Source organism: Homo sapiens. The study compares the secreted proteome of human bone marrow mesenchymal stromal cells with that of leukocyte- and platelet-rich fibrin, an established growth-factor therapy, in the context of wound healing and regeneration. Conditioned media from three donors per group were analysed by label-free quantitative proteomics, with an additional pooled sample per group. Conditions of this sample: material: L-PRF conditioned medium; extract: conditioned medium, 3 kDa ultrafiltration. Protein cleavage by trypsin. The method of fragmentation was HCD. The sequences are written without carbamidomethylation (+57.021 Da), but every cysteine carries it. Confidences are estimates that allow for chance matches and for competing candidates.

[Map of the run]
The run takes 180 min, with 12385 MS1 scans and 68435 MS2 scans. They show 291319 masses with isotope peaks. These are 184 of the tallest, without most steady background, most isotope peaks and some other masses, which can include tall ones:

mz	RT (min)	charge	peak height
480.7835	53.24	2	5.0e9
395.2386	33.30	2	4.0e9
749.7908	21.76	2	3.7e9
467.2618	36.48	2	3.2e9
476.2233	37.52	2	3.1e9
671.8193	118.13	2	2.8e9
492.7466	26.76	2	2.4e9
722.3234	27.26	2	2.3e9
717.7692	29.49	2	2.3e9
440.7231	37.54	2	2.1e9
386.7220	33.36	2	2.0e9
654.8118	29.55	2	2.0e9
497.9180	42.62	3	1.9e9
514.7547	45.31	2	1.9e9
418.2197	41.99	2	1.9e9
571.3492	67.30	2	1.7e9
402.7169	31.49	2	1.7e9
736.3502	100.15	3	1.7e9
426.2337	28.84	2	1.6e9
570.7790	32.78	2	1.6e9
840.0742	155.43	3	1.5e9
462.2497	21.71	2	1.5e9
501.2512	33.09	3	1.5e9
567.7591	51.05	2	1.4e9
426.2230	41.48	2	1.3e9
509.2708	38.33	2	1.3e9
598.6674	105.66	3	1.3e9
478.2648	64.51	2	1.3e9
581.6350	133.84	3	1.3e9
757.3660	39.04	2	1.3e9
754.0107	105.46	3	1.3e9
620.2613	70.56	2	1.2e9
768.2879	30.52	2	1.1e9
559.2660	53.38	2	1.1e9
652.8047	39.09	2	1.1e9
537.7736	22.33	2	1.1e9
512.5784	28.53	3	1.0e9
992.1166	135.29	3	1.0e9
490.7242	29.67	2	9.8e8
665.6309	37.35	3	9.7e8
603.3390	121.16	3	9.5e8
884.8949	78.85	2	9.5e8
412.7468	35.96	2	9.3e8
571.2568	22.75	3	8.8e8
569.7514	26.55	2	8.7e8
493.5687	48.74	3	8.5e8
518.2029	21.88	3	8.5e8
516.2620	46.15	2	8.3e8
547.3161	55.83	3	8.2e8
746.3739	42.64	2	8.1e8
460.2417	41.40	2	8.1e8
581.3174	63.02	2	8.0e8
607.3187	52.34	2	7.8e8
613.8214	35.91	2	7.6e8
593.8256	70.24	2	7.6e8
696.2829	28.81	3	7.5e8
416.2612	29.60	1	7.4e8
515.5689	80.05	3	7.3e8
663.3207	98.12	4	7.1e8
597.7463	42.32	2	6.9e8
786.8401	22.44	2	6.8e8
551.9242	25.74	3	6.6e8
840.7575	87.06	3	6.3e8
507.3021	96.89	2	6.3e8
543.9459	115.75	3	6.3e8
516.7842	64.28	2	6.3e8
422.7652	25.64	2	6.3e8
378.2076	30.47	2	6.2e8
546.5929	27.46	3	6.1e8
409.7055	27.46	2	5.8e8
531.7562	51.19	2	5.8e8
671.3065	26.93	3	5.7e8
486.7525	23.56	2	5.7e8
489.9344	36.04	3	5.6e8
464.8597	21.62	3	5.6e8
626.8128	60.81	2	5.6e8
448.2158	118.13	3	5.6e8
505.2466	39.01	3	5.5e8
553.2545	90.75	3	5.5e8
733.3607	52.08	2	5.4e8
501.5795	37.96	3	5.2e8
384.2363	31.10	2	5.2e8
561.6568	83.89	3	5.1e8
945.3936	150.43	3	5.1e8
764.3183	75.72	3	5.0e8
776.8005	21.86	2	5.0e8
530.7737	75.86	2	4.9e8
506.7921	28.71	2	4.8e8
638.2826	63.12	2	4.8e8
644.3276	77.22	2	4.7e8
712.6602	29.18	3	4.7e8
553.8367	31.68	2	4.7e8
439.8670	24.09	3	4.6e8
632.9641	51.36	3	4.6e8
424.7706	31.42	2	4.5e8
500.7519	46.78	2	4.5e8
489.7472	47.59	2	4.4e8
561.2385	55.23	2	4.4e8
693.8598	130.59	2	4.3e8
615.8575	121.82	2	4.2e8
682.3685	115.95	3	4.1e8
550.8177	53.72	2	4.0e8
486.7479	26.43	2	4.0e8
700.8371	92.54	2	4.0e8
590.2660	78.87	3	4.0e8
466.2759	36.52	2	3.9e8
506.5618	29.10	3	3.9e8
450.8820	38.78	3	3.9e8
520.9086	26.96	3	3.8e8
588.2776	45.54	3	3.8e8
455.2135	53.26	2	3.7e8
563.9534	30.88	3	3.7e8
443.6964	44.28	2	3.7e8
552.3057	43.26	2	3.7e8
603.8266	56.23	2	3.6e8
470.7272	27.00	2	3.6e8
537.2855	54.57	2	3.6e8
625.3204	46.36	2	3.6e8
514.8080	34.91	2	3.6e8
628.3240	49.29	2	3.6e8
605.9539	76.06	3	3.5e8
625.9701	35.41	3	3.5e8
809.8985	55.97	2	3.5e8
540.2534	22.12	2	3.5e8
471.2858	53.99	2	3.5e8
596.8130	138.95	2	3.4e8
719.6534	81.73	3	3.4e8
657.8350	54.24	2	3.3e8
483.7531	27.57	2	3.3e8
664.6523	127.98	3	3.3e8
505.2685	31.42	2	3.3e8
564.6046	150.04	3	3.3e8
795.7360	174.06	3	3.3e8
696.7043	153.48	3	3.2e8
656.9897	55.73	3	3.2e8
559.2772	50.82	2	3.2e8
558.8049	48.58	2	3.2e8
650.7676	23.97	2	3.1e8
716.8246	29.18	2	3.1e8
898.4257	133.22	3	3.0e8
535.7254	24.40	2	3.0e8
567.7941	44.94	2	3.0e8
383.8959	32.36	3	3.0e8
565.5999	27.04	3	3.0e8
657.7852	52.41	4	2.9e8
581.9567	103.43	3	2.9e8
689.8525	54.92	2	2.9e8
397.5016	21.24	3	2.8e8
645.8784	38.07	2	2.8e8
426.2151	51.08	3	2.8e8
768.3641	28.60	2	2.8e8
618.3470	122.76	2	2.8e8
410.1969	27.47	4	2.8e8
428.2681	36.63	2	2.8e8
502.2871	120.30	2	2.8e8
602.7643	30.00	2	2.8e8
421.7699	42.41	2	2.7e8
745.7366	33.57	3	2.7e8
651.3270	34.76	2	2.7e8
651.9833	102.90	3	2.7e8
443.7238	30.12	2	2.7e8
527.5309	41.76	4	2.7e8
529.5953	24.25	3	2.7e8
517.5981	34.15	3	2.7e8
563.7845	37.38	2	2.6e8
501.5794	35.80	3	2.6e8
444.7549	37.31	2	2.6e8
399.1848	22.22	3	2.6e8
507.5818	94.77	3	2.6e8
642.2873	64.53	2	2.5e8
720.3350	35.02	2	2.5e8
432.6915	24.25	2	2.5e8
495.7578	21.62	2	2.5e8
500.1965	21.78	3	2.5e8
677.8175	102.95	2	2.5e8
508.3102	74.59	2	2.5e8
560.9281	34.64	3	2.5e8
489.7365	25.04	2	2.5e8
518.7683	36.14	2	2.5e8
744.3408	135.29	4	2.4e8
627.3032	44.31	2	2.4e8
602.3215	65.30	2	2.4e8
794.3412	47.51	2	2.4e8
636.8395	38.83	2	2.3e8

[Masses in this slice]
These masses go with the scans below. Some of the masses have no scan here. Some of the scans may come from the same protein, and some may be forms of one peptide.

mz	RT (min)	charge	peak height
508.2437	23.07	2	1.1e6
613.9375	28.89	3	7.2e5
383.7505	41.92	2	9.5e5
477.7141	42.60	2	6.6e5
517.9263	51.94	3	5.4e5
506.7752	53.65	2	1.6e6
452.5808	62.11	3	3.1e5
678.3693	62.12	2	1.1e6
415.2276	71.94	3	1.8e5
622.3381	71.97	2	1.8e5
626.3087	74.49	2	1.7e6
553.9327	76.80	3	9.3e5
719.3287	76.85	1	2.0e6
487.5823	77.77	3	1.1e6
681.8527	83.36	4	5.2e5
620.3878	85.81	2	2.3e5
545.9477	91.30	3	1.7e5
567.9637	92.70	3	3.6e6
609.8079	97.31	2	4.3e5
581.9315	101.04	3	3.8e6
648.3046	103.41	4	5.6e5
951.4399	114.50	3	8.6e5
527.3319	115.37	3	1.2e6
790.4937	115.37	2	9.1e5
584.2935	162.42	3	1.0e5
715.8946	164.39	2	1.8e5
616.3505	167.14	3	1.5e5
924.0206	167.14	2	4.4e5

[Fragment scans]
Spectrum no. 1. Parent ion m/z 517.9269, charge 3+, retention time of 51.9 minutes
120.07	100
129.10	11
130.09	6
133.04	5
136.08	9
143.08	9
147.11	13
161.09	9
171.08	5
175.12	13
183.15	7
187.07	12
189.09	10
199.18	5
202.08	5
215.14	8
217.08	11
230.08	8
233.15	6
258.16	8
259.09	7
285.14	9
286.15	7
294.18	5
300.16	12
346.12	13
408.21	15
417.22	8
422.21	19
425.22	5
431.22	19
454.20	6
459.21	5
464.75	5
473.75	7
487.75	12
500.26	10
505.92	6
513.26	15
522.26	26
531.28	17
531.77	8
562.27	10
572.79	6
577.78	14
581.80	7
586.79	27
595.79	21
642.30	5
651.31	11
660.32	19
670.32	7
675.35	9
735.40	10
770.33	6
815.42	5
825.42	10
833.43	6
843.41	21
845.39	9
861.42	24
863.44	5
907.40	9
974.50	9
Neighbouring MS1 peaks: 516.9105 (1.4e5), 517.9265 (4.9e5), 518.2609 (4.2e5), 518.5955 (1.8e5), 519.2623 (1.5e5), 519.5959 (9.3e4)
Candidate peptides: {"EGLLHSSHISEELT": 0.99}
Matched peaks: y1+ = 120.07, b2+ = 187.07, internal SE-CO = 189.09, y2-H2O+ = 215.14, internal SE = 217.08, y2+ = 233.15, internal EE = 259.09, b3+ = 300.16, internal SEE = 346.12, b8-H2O++ = 422.21, internal LHSS = 425.22, b8++ = 431.22, internal ISEE = 459.21, b9++ = 487.75, b10-H2O++ = 522.26, b10++ = 531.28, b11-H2O++ = 586.79, b11++ = 595.79, b12-H2O++ = 651.31, b12++ = 660.32, a8+ = 833.43, b8-H2O+ = 843.41, b8+ = 861.42, b9+ = 974.50

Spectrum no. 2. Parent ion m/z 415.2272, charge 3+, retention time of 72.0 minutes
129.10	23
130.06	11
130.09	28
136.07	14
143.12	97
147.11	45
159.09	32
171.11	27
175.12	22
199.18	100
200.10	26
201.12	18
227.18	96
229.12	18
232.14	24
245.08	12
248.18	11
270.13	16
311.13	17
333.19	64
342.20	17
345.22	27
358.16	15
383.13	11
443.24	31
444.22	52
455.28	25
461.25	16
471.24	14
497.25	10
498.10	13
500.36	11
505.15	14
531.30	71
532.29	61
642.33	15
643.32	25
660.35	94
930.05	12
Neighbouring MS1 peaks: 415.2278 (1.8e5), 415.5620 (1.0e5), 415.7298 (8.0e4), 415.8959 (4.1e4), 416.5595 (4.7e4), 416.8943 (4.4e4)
Candidate peptides: {"ILLDEQAQWK": 0.99}
Matched peaks: y1-H2O+ = 129.10, y1-NH3+ = 130.09, y1+ = 147.11, W immonium = 159.09, a2+ = 199.18, internal QA = 200.10, internal LD-CO = 201.12, b2+ = 227.18, internal LD = 229.12, internal DE = 245.08, y2+ = 333.19, internal LLD = 342.20, internal LDE = 358.16, y3-H2O+ = 443.24, y3-NH3+ = 444.22, b4+ = 455.28, y3+ = 461.25, y4+ = 532.29, y5-NH3+ = 643.32, y5+ = 660.35

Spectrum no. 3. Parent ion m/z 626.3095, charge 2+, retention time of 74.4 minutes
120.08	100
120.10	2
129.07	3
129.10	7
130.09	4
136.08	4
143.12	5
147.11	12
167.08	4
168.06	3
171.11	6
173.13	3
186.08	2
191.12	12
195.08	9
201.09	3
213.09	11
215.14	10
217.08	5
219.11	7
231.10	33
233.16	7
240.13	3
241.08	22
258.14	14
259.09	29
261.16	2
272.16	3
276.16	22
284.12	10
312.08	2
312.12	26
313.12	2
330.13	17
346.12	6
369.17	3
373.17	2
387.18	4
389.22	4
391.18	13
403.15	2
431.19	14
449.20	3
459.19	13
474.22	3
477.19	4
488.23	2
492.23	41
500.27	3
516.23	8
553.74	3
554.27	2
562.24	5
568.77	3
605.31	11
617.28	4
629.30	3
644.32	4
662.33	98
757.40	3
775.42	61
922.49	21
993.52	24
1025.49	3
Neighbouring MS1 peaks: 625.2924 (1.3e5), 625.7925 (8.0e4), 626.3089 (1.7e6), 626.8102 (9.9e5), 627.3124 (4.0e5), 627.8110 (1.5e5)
Candidate peptides: {"EEAFLGITDEK": 0.99}
Matched peaks: F immonium = 120.08, y1-H2O+ = 129.10, y1-NH3+ = 130.09, internal LG-CO = 143.12, y1+ = 147.11, internal LG = 171.11, internal AF-CO = 191.12, internal EA = 201.09, internal IT = 215.14, internal TD = 217.08, internal AF = 219.11, a2+ = 231.10, internal FL-CO = 233.16, b2-H2O+ = 241.08, y2-H2O+ = 258.14, b2+ = 259.09, internal FL = 261.16, internal GIT = 272.16, y2+ = 276.16, b3-H2O+ = 312.12, b3+ = 330.13, internal TDE = 346.12, y3-H2O+ = 373.17, internal GITD = 387.18, internal AFLG = 389.22, y3+ = 391.18, a4+ = 449.20, b4-H2O+ = 459.19, y4-H2O+ = 474.22, b4+ = 477.19, y4+ = 492.23, y5+ = 605.31, y6-H2O+ = 644.32, y6+ = 662.33, y7-H2O+ = 757.40, y7+ = 775.42, y8+ = 922.49, y9+ = 993.52

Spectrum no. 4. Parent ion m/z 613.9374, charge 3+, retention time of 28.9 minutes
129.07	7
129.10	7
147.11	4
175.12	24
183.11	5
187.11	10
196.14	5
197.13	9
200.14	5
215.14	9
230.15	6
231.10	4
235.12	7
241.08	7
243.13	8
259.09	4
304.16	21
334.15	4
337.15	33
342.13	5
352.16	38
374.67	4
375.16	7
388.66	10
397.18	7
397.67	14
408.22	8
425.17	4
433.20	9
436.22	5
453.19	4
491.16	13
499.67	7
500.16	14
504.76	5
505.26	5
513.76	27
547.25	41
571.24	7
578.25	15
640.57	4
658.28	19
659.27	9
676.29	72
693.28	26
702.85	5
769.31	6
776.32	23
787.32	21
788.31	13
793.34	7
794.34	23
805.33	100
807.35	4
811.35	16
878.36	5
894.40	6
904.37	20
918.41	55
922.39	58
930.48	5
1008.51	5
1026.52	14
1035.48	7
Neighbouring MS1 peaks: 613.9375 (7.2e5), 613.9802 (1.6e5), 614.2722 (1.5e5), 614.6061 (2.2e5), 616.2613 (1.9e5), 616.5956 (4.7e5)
Candidate peptides: {"DVHPEDTQLEENEER": 0.99}
Matched peaks: y1+ = 175.12, a2+ = 187.11, internal LE-CO = 215.14, internal EE-CO = 231.10, internal HP = 235.12, internal EE-H2O = 241.08, internal LE = 243.13, internal EE = 259.09, y2+ = 304.16, b3-H2O+ = 334.15, internal PED = 342.13, b3+ = 352.16, b7-H2O++ = 388.66, b7++ = 397.67, y3+ = 433.20, b8-NH3++ = 453.19, y4+ = 547.25, internal PEDTQ = 571.24, b5+ = 578.25, y5-H2O+ = 658.28, y5+ = 676.29, b6+ = 693.28, b7-H2O+ = 776.32, y6-H2O+ = 787.32, y6-NH3+ = 788.31, b7+ = 794.34, y6+ = 805.33, a8+ = 894.40, b8-H2O+ = 904.37, y7+ = 918.41, b8+ = 922.39, b9+ = 1035.48

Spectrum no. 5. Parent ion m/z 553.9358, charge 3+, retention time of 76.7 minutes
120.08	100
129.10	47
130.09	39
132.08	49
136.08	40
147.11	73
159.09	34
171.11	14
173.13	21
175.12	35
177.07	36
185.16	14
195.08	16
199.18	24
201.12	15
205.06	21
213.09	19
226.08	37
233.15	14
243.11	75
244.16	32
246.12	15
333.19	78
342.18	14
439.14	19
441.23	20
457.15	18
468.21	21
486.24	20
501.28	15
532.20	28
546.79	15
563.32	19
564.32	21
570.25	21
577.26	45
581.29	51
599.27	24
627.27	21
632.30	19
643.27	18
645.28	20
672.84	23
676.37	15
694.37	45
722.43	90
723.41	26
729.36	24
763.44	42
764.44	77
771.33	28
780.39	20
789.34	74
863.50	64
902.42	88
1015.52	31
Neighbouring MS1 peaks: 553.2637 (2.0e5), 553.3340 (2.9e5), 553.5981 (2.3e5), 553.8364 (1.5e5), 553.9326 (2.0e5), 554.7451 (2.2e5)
Candidate peptides: none found

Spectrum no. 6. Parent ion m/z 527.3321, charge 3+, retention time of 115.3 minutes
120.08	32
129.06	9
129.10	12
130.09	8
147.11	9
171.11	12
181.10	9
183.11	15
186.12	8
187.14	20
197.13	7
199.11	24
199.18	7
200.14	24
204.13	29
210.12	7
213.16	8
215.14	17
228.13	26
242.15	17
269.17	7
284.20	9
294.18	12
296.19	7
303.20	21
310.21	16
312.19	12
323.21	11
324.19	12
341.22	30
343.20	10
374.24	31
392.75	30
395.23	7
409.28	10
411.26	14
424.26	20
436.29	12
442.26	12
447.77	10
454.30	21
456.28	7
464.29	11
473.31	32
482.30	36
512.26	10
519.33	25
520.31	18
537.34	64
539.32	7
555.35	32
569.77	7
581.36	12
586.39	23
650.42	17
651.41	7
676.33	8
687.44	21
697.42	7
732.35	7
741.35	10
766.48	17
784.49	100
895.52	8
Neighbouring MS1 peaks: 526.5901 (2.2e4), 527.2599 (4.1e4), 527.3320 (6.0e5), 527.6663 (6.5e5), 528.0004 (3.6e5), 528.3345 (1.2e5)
Candidate peptides: {"QVILTLQPTLVAVGK": 0.99}
Matched peaks: y1-H2O+ = 129.10, y1-NH3+ = 130.09, y1+ = 147.11, internal VA = 171.11, internal PT-H2O = 181.10, y2-H2O+ = 186.12, internal LT-CO = 187.14, internal LT-H2O = 197.13, internal PT = 199.11, a2+ = 200.14, y2+ = 204.13, b2-H2O+ = 210.12, internal VI = 213.16, internal LT = 215.14, b2+ = 228.13, internal LQ = 242.15, internal LVA = 284.20, internal PTL-H2O = 294.18, y3+ = 303.20, internal PTL = 312.19, b3-H2O+ = 323.21, b3-NH3+ = 324.19, b3+ = 341.22, internal TLQ = 343.20, y4+ = 374.24, y8++ = 392.75, internal PTLV = 411.26, b4-H2O+ = 436.29, y9-H2O++ = 447.77, b4+ = 454.30, y5-NH3+ = 456.28, y5+ = 473.31, internal PTLVA = 482.30, b5-H2O+ = 537.34, b5+ = 555.35, internal PTLVAV = 581.36, y6+ = 586.39, b6-H2O+ = 650.42, b6-NH3+ = 651.41, y7+ = 687.44, y8-H2O+ = 766.48, y8+ = 784.49, y9-NH3+ = 895.52

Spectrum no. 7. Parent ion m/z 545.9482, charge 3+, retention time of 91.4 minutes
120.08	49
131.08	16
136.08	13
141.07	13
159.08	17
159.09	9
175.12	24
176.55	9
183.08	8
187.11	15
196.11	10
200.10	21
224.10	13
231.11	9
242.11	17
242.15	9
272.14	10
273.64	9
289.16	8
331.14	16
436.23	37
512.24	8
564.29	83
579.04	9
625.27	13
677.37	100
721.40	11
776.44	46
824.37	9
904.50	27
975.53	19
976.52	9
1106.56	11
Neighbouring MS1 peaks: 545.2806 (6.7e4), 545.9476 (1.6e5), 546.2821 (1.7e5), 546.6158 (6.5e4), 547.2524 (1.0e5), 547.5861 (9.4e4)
Candidate peptides: {"GTTAAQMAQVLQFNR": 0.99}
Matched peaks: F immonium = 120.08, a2+ = 131.08, b2-H2O+ = 141.07, b2+ = 159.08, y1+ = 175.12, internal AQ = 200.10, b3-H2O+ = 242.11, internal LQ = 242.15, y2-NH3+ = 272.14, y2+ = 289.16, internal AQM = 331.14, y3+ = 436.23, b6-H2O+ = 512.24, y4+ = 564.29, y5+ = 677.37, y6+ = 776.44, y7+ = 904.50, y8+ = 975.53, y9+ = 1106.56

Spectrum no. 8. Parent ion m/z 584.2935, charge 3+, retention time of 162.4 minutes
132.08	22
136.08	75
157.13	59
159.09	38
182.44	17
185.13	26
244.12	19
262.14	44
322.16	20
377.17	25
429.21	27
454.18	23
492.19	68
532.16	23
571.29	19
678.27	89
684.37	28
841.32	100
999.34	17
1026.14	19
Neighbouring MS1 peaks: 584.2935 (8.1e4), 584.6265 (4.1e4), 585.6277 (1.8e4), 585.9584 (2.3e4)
Candidate peptides: {"ALEWLALIYWDDDK": 0.99}
Matched peaks: Y immonium = 136.08, a2+ = 157.13, W immonium = 159.09, b2+ = 185.13, y2+ = 262.14, y3+ = 377.17, internal LEW = 429.21, y4+ = 492.19, internal WDDD = 532.16, y5+ = 678.27, b6+ = 684.37, y6+ = 841.32

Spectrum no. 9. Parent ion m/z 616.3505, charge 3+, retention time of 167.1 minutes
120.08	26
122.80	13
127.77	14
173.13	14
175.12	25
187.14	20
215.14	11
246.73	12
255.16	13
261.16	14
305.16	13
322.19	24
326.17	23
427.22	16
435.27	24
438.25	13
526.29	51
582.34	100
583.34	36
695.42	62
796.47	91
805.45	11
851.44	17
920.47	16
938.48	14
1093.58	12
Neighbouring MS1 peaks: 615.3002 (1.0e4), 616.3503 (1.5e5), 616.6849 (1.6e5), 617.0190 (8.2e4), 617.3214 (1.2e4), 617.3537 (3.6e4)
Candidate peptides: {"VPTVEPLDSLTLFLFR": 0.99}
Matched peaks: F immonium = 120.08, y1+ = 175.12, internal LT-CO = 187.14, internal LT = 215.14, internal LF = 261.16, y2-NH3+ = 305.16, y2+ = 322.19, internal VEP = 326.17, internal PTVE = 427.22, y3+ = 435.27, b5+ = 526.29, y4+ = 582.34, y5+ = 695.42, y6+ = 796.47, b8+ = 851.44, b9-H2O+ = 920.47, b9+ = 938.48

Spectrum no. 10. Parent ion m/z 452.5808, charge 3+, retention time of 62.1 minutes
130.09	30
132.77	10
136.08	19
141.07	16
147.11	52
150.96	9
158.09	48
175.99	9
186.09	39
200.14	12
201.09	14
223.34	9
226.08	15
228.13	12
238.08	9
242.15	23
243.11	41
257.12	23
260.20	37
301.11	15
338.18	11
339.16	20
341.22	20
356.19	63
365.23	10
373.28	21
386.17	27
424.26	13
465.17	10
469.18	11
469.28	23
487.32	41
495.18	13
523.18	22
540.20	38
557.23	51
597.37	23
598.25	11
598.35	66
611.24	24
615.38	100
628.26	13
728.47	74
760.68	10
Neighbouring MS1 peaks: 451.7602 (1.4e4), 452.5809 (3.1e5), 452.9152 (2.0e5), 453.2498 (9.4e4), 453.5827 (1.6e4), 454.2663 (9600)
Candidate peptides: {"NAAENGAIQNLIK": 0.99}
Matched peaks: y1-NH3+ = 130.09, y1+ = 147.11, a2+ = 158.09, b2+ = 186.09, internal NL-CO = 200.14, internal AE = 201.09, internal NL = 228.13, internal IQ = 242.15, internal QN = 243.11, b3+ = 257.12, y2+ = 260.20, internal ENG = 301.11, internal NLI = 341.22, internal IQN = 356.19, y3+ = 373.28, b4+ = 386.17, internal IQNL = 469.28, y4+ = 487.32, b6-NH3+ = 540.20, b6+ = 557.23, y5-NH3+ = 598.35, b7-NH3+ = 611.24, y5+ = 615.38, b7+ = 628.26, y6+ = 728.47

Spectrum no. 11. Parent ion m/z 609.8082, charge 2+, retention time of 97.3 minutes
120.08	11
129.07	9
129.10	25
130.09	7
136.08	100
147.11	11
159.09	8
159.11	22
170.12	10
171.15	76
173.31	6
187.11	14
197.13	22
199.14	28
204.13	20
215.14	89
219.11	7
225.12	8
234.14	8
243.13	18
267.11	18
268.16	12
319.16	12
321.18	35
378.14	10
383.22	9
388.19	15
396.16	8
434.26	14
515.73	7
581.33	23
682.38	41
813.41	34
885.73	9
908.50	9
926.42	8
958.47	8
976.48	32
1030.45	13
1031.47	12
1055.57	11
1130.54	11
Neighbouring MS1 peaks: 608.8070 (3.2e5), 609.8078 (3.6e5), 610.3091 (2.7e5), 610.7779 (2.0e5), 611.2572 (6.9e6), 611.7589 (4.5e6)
Candidate peptides: {"EIYMTFLSSK": 0.99}
Matched peaks: F immonium = 120.08, y1-H2O+ = 129.10, y1-NH3+ = 130.09, Y immonium = 136.08, y1+ = 147.11, a2+ = 215.14, b2-H2O+ = 225.12, y2+ = 234.14, b2+ = 243.13, y3+ = 321.18, internal YMT-H2O = 378.14, b3-H2O+ = 388.19, internal YMT = 396.16, y4+ = 434.26, y5+ = 581.33, y6+ = 682.38, y7+ = 813.41, y8-H2O+ = 958.47, y8+ = 976.48

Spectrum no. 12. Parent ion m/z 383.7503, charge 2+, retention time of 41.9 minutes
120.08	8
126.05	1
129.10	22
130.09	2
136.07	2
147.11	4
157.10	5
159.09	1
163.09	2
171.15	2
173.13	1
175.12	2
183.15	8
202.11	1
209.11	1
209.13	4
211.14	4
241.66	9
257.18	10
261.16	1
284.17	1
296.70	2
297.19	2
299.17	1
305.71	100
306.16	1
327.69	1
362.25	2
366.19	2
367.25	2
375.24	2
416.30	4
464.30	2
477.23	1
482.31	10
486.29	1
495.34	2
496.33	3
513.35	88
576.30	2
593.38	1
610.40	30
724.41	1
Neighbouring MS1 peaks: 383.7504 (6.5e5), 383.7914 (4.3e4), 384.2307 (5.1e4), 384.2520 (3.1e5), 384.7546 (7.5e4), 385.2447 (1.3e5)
Candidate peptides: {"GVPLKPR": 0.75}
Matched peaks: a2+ = 129.10, b2+ = 157.10, y1+ = 175.12, internal PL-CO = 183.15, internal PL = 211.14, y4++ = 257.18, y5-NH3++ = 297.19, y5++ = 305.71, precursor-NH3++ = 375.24, b5+ = 495.34, y4-NH3+ = 496.33, y4+ = 513.35, y5-NH3+ = 593.38, y5+ = 610.40

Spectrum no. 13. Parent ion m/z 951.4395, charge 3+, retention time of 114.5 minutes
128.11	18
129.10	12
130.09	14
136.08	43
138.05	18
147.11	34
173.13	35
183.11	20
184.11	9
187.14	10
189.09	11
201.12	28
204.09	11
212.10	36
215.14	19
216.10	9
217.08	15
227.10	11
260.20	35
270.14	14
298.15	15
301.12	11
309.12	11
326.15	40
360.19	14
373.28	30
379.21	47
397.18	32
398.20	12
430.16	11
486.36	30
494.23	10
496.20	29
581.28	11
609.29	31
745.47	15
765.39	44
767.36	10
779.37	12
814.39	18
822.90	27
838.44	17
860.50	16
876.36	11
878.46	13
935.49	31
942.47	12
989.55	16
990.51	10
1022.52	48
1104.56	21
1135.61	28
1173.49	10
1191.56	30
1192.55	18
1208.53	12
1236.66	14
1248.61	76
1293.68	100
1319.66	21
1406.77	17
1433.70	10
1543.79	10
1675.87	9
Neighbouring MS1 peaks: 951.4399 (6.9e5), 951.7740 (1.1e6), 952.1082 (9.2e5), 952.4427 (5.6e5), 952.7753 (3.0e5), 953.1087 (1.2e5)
Candidate peptides: {"LTYTNWNEGEPNNAGSDEDCVLLLK": 0.99}
Matched peaks: y1-H2O+ = 129.10, y1-NH3+ = 130.09, Y immonium = 136.08, y1+ = 147.11, y3++ = 187.14, b2+ = 215.14, internal AGS = 216.10, y2+ = 260.20, internal PNN = 326.15, b3-H2O+ = 360.19, y3+ = 373.28, internal PNNA = 397.18, internal NEGE = 430.16, y4+ = 486.36, y6+ = 745.47, b6+ = 779.37, y15-NH3++ = 814.39, y15++ = 822.90, y7+ = 860.50, y9+ = 1104.56, b10+ = 1208.53, y11+ = 1248.61, y12+ = 1319.66, y13+ = 1433.70

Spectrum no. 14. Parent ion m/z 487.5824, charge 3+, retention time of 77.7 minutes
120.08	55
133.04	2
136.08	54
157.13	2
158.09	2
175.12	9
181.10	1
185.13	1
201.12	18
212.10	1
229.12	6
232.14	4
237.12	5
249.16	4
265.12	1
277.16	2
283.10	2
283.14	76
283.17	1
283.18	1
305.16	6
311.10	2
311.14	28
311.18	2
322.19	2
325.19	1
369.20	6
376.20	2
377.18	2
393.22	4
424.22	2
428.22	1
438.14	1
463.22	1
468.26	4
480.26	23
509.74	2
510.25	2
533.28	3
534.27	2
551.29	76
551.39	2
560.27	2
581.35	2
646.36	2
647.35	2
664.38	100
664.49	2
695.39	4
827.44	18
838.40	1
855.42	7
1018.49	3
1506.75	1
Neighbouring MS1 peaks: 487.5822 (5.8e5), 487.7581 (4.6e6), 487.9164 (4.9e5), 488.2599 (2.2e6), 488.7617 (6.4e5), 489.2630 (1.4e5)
Candidate peptides: {"DLLTYCNLVHGR": 0.99}
Matched peaks: C(cam) immonium = 133.04, Y immonium = 136.08, y1-NH3+ = 158.09, y1+ = 175.12, a2+ = 201.12, b2+ = 229.12, y2+ = 232.14, y3+ = 369.20, y7++ = 428.22, internal YCN = 438.14, y4+ = 468.26, y8++ = 509.74, y8++ iso1 = 510.25, y9++ = 560.27, y5+ = 581.35, y6+ = 695.39, y7-NH3+ = 838.40, y7+ = 855.42, y8+ = 1018.49

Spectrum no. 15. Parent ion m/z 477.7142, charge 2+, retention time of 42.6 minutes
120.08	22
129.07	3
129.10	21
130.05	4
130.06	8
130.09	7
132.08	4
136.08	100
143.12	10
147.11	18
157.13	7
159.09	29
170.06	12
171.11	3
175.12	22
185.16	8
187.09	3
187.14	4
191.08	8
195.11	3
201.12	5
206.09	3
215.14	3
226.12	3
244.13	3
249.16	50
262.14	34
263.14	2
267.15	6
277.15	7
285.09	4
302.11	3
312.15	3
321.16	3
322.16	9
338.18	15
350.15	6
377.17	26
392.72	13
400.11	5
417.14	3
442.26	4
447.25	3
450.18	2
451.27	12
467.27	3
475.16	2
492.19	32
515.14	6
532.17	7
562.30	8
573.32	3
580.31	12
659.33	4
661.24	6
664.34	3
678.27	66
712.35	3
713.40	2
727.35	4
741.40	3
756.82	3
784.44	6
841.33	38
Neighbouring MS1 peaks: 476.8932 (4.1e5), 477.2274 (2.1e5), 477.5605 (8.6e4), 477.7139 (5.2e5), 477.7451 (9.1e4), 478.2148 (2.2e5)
Against scan 8, this peptide measures about 796.44 Da lighter. The peaks in common include scan 8's y2+, y3+, y4+, y5+ and y6+.
Candidate peptides: {"IYWDDDK": 0.99}
Matched peaks: y1-H2O+ = 129.10, y1-NH3+ = 130.09, Y immonium = 136.08, y1+ = 147.11, W immonium = 159.09, y2-H2O+ = 244.13, a2+ = 249.16, y2+ = 262.14, b2+ = 277.15, internal WD = 302.11, internal YW-CO = 322.16, internal YW = 350.15, y3+ = 377.17, internal WDD = 417.14, y4-NH3+ = 475.16, y4+ = 492.19, internal WDDD = 532.17, y5-NH3+ = 661.24, y5+ = 678.27, y6+ = 841.33

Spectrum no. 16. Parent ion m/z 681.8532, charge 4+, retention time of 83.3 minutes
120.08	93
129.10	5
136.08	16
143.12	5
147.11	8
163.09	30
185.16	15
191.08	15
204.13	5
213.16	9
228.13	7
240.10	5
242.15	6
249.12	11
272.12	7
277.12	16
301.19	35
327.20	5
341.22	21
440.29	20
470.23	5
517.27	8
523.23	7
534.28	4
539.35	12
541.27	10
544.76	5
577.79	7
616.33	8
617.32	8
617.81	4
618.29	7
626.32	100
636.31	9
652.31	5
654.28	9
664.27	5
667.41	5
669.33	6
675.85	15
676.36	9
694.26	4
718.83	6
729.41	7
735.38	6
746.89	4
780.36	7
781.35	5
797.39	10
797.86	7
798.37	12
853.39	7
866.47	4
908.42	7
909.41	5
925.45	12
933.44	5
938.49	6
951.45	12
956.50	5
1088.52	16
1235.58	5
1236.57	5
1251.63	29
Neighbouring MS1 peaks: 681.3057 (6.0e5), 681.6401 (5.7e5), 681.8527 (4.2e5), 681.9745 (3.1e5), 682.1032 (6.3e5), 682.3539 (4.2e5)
Candidate peptides: {"VIQVVQSDSFEAAVPSNSHIVSEPGK": 0.99}
Matched peaks: F immonium = 120.08, y1-H2O+ = 129.10, y1+ = 147.11, a2+ = 185.16, y2+ = 204.13, b2+ = 213.16, internal QV = 228.13, internal IQ = 242.15, internal FE-CO = 249.12, internal EAA = 272.12, internal FE = 277.12, y3+ = 301.19, internal QVV = 327.20, b3+ = 341.22, b4+ = 440.29, y5+ = 517.27, internal PSNSH = 523.23, y10++ = 534.28, b5+ = 539.35, y16+++ = 541.27, y11++ = 577.79, y6+ = 616.33, y12-NH3++ = 617.81, y12++ = 626.32, internal PSNSHI = 636.31, b6+ = 667.41, y13++ = 675.85, y7+ = 729.41, y15++ = 746.89, y8+ = 866.47, b9-H2O+ = 938.49, b9+ = 956.50, y12+ = 1251.63

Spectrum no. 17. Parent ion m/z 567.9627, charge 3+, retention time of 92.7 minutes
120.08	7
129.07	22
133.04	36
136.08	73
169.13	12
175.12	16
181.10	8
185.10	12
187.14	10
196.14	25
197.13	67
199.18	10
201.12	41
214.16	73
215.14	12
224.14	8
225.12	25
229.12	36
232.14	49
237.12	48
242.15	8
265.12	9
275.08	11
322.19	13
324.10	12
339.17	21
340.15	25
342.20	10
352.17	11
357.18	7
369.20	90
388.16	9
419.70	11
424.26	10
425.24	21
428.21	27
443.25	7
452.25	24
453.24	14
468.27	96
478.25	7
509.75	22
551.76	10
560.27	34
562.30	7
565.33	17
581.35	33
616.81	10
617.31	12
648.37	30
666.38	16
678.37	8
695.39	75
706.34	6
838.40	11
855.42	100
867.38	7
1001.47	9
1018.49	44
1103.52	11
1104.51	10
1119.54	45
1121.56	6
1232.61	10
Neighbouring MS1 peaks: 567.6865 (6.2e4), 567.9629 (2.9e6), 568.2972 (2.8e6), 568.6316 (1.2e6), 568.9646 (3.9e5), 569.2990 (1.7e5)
Against scan 14, this peptide measures about 241.14 Da heavier. The peaks in common include scan 14's y4+, y5+, y6+, y7+, y7++, y8+, y8++ and y9++.
Candidate peptides: {"QIDLLTYCNLVHGR": 0.99}
Matched peaks: C(cam) immonium = 133.04, Y immonium = 136.08, y1+ = 175.12, y3++ = 185.10, internal LT-CO = 187.14, internal LT-H2O = 197.13, internal ID-CO = 201.12, a2+ = 214.16, internal LT = 215.14, b2-H2O+ = 224.14, b2-NH3+ = 225.12, internal ID = 229.12, y2+ = 232.14, internal TY-CO = 237.12, b2+ = 242.15, internal TY = 265.12, internal CN = 275.08, internal YC = 324.10, b3-H2O+ = 339.17, b3-NH3+ = 340.15, internal IDL = 342.20, y3-NH3+ = 352.17, b3+ = 357.18, y3+ = 369.20, internal CNL = 388.16, y7-NH3++ = 419.70, y7++ = 428.21, internal DLLT = 443.25, b4-H2O+ = 452.25, b4-NH3+ = 453.24, y4+ = 468.27, y8++ = 509.75, y9-NH3++ = 551.76, y9++ = 560.27, b5-H2O+ = 565.33, y5+ = 581.35, y10++ = 616.81, y10++ iso1 = 617.31, b6-H2O+ = 666.38, y6-NH3+ = 678.37, y6+ = 695.39, y7-NH3+ = 838.40, y7+ = 855.42, y8-NH3+ = 1001.47, y8+ = 1018.49, b9-H2O+ = 1103.52, b9-NH3+ = 1104.51, y9+ = 1119.54, y10+ = 1232.61

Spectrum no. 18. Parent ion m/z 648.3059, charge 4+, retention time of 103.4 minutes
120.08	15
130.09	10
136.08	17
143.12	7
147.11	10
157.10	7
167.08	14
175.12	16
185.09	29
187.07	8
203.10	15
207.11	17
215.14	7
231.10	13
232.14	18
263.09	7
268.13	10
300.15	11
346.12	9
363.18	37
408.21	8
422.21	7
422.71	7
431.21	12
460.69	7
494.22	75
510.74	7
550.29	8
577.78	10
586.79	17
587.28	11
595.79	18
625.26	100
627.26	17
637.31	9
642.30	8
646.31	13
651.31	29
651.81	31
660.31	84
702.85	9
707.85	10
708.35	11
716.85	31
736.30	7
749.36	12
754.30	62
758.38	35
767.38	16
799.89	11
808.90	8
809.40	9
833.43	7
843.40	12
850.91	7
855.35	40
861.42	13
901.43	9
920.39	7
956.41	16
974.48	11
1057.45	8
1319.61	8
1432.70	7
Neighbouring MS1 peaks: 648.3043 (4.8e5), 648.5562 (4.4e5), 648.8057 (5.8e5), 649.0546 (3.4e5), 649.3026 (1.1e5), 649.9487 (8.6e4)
Compared with scan 1, the neutral mass is about 1038.44 Da heavier. Recurring here: that scan's b2+, b3+, b8+, b8++, b11++ and b12++.
Candidate peptides: {"EGLLHSSHISEELTTTTEMMMGR": 0.99}
Matched peaks: y1+ = 175.12, internal TT-H2O = 185.09, b2+ = 187.07, internal TT = 203.10, internal LT = 215.14, internal TE = 231.10, y2+ = 232.14, b3+ = 300.15, internal SEE = 346.12, y3+ = 363.18, b8-H2O++ = 422.21, b8++ = 431.21, y4+ = 494.22, b5+ = 550.29, b11-H2O++ = 586.79, b11++ = 595.79, y5+ = 625.26, b12-H2O++ = 651.31, b12-H2O++ iso1 = 651.81, b12++ = 660.31, b13-H2O++ = 707.85, b13-H2O++ iso1 = 708.35, b13++ = 716.85, y6+ = 754.30, b14-H2O++ = 758.38, b14++ = 767.38, b15-H2O++ = 808.90, b15-H2O++ iso1 = 809.40, a8+ = 833.43, b8-H2O+ = 843.40, y7+ = 855.35, b8+ = 861.42, y8+ = 956.41, y9+ = 1057.45, b12+ = 1319.61, b13+ = 1432.70

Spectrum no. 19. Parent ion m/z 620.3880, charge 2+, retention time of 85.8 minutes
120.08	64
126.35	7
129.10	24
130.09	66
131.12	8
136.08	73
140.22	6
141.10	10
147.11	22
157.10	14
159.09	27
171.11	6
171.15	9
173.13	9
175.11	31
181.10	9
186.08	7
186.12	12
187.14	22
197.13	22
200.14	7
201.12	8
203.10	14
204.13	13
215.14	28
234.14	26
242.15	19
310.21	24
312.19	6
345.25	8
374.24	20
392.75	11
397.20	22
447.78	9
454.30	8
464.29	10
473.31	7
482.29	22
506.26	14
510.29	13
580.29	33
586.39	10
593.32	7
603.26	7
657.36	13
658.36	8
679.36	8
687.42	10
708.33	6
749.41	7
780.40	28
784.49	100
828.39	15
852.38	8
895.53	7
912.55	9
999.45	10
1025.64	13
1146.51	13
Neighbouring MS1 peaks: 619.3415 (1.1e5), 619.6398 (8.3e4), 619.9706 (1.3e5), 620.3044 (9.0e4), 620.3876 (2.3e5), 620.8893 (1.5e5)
Against scan 6, this peptide measures about 340.21 Da lighter. Recurring here: scan 6's y1+, y2+, y4+, y5+, y6+, y8+ and y8++. Moved by the same mass: scan 6's b5+ to 215.14 (b2+ here).
Candidate peptides: {"LTLQPTLVAVGK": 0.99}
Matched peaks: y1-H2O+ = 129.10, y1-NH3+ = 130.09, y1+ = 147.11, y2-H2O+ = 186.12, a2+ = 187.14, b2-H2O+ = 197.13, y2+ = 204.13, b2+ = 215.14, b3-H2O+ = 310.21, internal PTL = 312.19, y4+ = 374.24, y8++ = 392.75, y9-H2O++ = 447.78, y5+ = 473.31, internal PTLVA = 482.29, y6+ = 586.39, y8+ = 784.49, y9-NH3+ = 895.53, y9+ = 912.55, y10+ = 1025.64

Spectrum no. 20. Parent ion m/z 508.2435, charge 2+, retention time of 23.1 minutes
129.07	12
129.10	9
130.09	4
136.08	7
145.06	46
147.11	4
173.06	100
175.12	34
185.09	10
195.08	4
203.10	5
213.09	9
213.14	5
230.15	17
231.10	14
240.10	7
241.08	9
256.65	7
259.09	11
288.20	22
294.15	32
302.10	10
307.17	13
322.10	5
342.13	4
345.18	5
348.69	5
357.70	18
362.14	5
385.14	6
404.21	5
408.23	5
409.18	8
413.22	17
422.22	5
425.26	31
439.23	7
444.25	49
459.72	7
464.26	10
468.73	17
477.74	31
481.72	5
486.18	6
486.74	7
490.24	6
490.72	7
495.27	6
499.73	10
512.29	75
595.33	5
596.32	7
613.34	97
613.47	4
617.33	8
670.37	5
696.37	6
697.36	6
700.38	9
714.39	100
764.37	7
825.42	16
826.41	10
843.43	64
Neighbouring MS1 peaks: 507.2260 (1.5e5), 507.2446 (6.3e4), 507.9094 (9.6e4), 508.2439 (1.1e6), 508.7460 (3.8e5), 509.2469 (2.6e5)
Candidate peptides: {"(+43.01)-EETTSHLR": 0.90}
Matched peaks: a1+ = 145.06, b1+ = 173.06, y1+ = 175.12, internal TT-H2O = 185.09, internal TT = 203.10, internal ET-H2O = 213.09, internal ET = 231.10, y4++ = 256.65, y2+ = 288.20, b2+ = 302.10, y5++ = 307.17, y6-H2O++ = 348.69, y6++ = 357.70, b3-H2O+ = 385.14, y3-NH3+ = 408.23, y7-H2O++ = 413.22, y7++ = 422.22, y3+ = 425.26, internal TSHL = 439.23, b4-H2O+ = 486.18, y4-NH3+ = 495.27, precursor-NH3++ = 499.73, y4+ = 512.29, y5-H2O+ = 595.33, y5-NH3+ = 596.32, y5+ = 613.34, y6-H2O+ = 696.37, y6-NH3+ = 697.36, y6+ = 714.39, y7-H2O+ = 825.42, y7-NH3+ = 826.41, y7+ = 843.43

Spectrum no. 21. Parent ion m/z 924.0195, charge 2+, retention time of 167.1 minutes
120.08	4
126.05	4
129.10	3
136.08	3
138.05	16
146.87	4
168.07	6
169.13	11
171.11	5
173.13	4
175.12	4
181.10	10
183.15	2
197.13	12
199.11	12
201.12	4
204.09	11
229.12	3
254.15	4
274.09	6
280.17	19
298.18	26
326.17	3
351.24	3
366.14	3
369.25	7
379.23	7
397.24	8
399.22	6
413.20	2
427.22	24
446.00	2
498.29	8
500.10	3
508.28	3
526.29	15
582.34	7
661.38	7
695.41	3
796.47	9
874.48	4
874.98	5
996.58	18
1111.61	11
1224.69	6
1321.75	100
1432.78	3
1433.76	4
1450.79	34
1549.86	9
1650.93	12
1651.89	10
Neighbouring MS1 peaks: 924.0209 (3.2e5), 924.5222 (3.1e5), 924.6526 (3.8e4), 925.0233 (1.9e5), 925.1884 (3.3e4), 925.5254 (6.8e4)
The same neutral mass as scan 9, in a different charge state and at about the same time. Recurring here: that scan's b5+, y1+, y4+, y5+ and y6+.
Candidate peptides: {"VPTVEPLDSLTLFLFR": 0.99}
Matched peaks: F immonium = 120.08, a2+ = 169.13, internal PT-CO = 171.11, internal TV-CO = 173.13, y1+ = 175.12, internal PT-H2O = 181.10, b2+ = 197.13, internal PT = 199.11, internal TV = 201.12, internal VE = 229.12, b3-H2O+ = 280.17, b3+ = 298.18, internal VEP = 326.17, a4+ = 369.25, b4-H2O+ = 379.23, b4+ = 397.24, internal PLDS = 413.20, internal PTVE = 427.22, a5+ = 498.29, b5-H2O+ = 508.28, b5+ = 526.29, y4+ = 582.34, y11++ = 661.38, y5+ = 695.41, y6+ = 796.47, y15++ = 874.48, y15++ iso1 = 874.98, y8+ = 996.58, y9+ = 1111.61, y10+ = 1224.69, y11+ = 1321.75, y12-H2O+ = 1432.78, y12-NH3+ = 1433.76, y12+ = 1450.79, y13+ = 1549.86, y14+ = 1650.93

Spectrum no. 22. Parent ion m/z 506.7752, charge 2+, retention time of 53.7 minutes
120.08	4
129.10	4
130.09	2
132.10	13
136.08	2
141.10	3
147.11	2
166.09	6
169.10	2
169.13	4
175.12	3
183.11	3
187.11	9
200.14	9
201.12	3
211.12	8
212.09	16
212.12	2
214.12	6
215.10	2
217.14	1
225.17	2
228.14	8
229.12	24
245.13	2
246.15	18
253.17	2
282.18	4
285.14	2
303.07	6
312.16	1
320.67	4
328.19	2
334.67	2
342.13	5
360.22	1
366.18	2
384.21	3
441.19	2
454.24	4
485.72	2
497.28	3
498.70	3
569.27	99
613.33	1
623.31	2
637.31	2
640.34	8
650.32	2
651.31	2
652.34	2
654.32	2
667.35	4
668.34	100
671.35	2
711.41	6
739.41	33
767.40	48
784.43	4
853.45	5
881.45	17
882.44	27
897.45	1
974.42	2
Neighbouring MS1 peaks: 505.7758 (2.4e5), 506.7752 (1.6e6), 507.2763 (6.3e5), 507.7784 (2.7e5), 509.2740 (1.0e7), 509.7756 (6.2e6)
Candidate peptides: {"ARPEDVVNL": 0.99}
Matched peaks: y1+ = 132.10, internal DV-CO = 187.11, b2-NH3+ = 211.12, internal VN = 214.12, internal DV = 215.10, y2-NH3+ = 229.12, y2+ = 246.15, b5++ = 285.14, y3-NH3+ = 328.19, b6++ = 334.67, internal PED = 342.13, b7++ = 384.21, b4+ = 454.24, b5+ = 569.27, a6+ = 640.34, b6-H2O+ = 650.32, b6-NH3+ = 651.31, b6+ = 668.34, a7+ = 739.41, b7+ = 767.40, a8+ = 853.45, b8+ = 881.45

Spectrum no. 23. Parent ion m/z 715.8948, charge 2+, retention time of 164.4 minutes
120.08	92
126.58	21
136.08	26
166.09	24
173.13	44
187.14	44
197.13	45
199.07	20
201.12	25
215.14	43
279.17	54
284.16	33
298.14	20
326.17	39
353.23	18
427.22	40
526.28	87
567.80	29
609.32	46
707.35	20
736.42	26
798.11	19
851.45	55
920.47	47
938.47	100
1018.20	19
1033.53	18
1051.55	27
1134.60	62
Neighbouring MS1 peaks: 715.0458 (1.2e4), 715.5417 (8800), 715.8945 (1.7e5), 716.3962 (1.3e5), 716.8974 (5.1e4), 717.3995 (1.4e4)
Against scan 21, the neutral mass is about 416.25 Da lighter. The peaks in common include scan 21's b2+ and b5+. Moved by the same mass: that scan's y4+ to 166.09 (y1+ here), y5+ to 279.17 (y2+ here).
Candidate peptides: {"VPTVEPLDSLTLF": 0.98}
Matched peaks: F immonium = 120.08, y1+ = 166.09, internal TV-CO = 173.13, internal LT-CO = 187.14, b2+ = 197.13, internal TV = 201.12, internal LT = 215.14, y2+ = 279.17, internal VEP = 326.17, internal PTVE = 427.22, b5+ = 526.28, b7+ = 736.42, b8+ = 851.45, b9-H2O+ = 920.47, b9+ = 938.47, b10+ = 1051.55, b11-H2O+ = 1134.60

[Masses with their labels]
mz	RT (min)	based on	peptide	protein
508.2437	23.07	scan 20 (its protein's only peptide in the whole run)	(+43.01)-EETTSHLR	KNG1 (or a close relative) (rests on one peptide)
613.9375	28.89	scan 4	DVHPEDTQLEENEER	PARVB
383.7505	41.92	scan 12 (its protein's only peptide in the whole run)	GVPLKPR (uncertain)	ANOS1, if the peptide is right (rests on one peptide)
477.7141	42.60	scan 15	IYWDDDK	IGHV2-5
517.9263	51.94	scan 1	EGLLHSSHISEELT	PARVB
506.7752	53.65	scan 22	ARPEDVVNL	PARVB
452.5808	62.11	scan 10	NAAENGAIQNLIK	MBL2
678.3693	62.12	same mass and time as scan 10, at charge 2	NAAENGAIQNLIK	MBL2
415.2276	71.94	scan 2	ILLDEQAQWK	ICAM2
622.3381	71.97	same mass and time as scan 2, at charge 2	ILLDEQAQWK	ICAM2
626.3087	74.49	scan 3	EEAFLGITDEK	MBL2
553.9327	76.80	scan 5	no label	-
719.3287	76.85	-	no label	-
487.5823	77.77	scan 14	DLLTYCNLVHGR	CD226
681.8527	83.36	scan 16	VIQVVQSDSFEAAVPSNSHIVSEPGK	CD226
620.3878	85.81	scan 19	LTLQPTLVAVGK	ICAM2
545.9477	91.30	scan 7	GTTAAQMAQVLQFNR	SERPINB10
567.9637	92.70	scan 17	QIDLLTYCNLVHGR	CD226
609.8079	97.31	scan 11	EIYMTFLSSK	RGS10
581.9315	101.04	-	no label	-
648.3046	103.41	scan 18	EGLLHSSHISEELTTTTEMMMGR	PARVB
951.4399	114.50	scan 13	LTYTNWNEGEPNNAGSDEDCVLLLK	MBL2
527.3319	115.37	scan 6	QVILTLQPTLVAVGK	ICAM2
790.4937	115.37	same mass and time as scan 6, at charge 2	QVILTLQPTLVAVGK	ICAM2
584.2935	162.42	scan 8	ALEWLALIYWDDDK	IGHV2-5
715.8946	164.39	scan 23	VPTVEPLDSLTLF	ICAM2
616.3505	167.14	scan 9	VPTVEPLDSLTLFLFR	ICAM2
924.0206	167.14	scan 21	VPTVEPLDSLTLFLFR	ICAM2

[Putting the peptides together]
- Scans 1, 4, 18 and 22: 4 peptides of Beta-parvin (PARVB, Q9HBI1). These scans cover residues 59-73, 214-236 and 336-344 of its 364 residues.
- Scans 2, 6, 9, 19, 21 and 23: 5 peptides of Intercellular adhesion molecule 2 (ICAM2, P13598). These scans cover residues 67-76, 114-128 and 136-151 of its 275 residues.
- Scans 3, 10 and 13: 3 peptides of Mannose-binding protein C (MBL2, P11226). These scans cover residues 167-190 and 203-227 of its 248 residues.
- Scans 8 and 15: 2 peptides of Immunoglobulin heavy variable 2-5 (IGHV2-5, P01817). These scans cover residues 65-78 of its 119 residues.
- Scans 14, 16 and 17: 3 peptides of CD226 antigen (CD226, Q15762). These scans cover residues 121-146 and 172-185 of its 336 residues.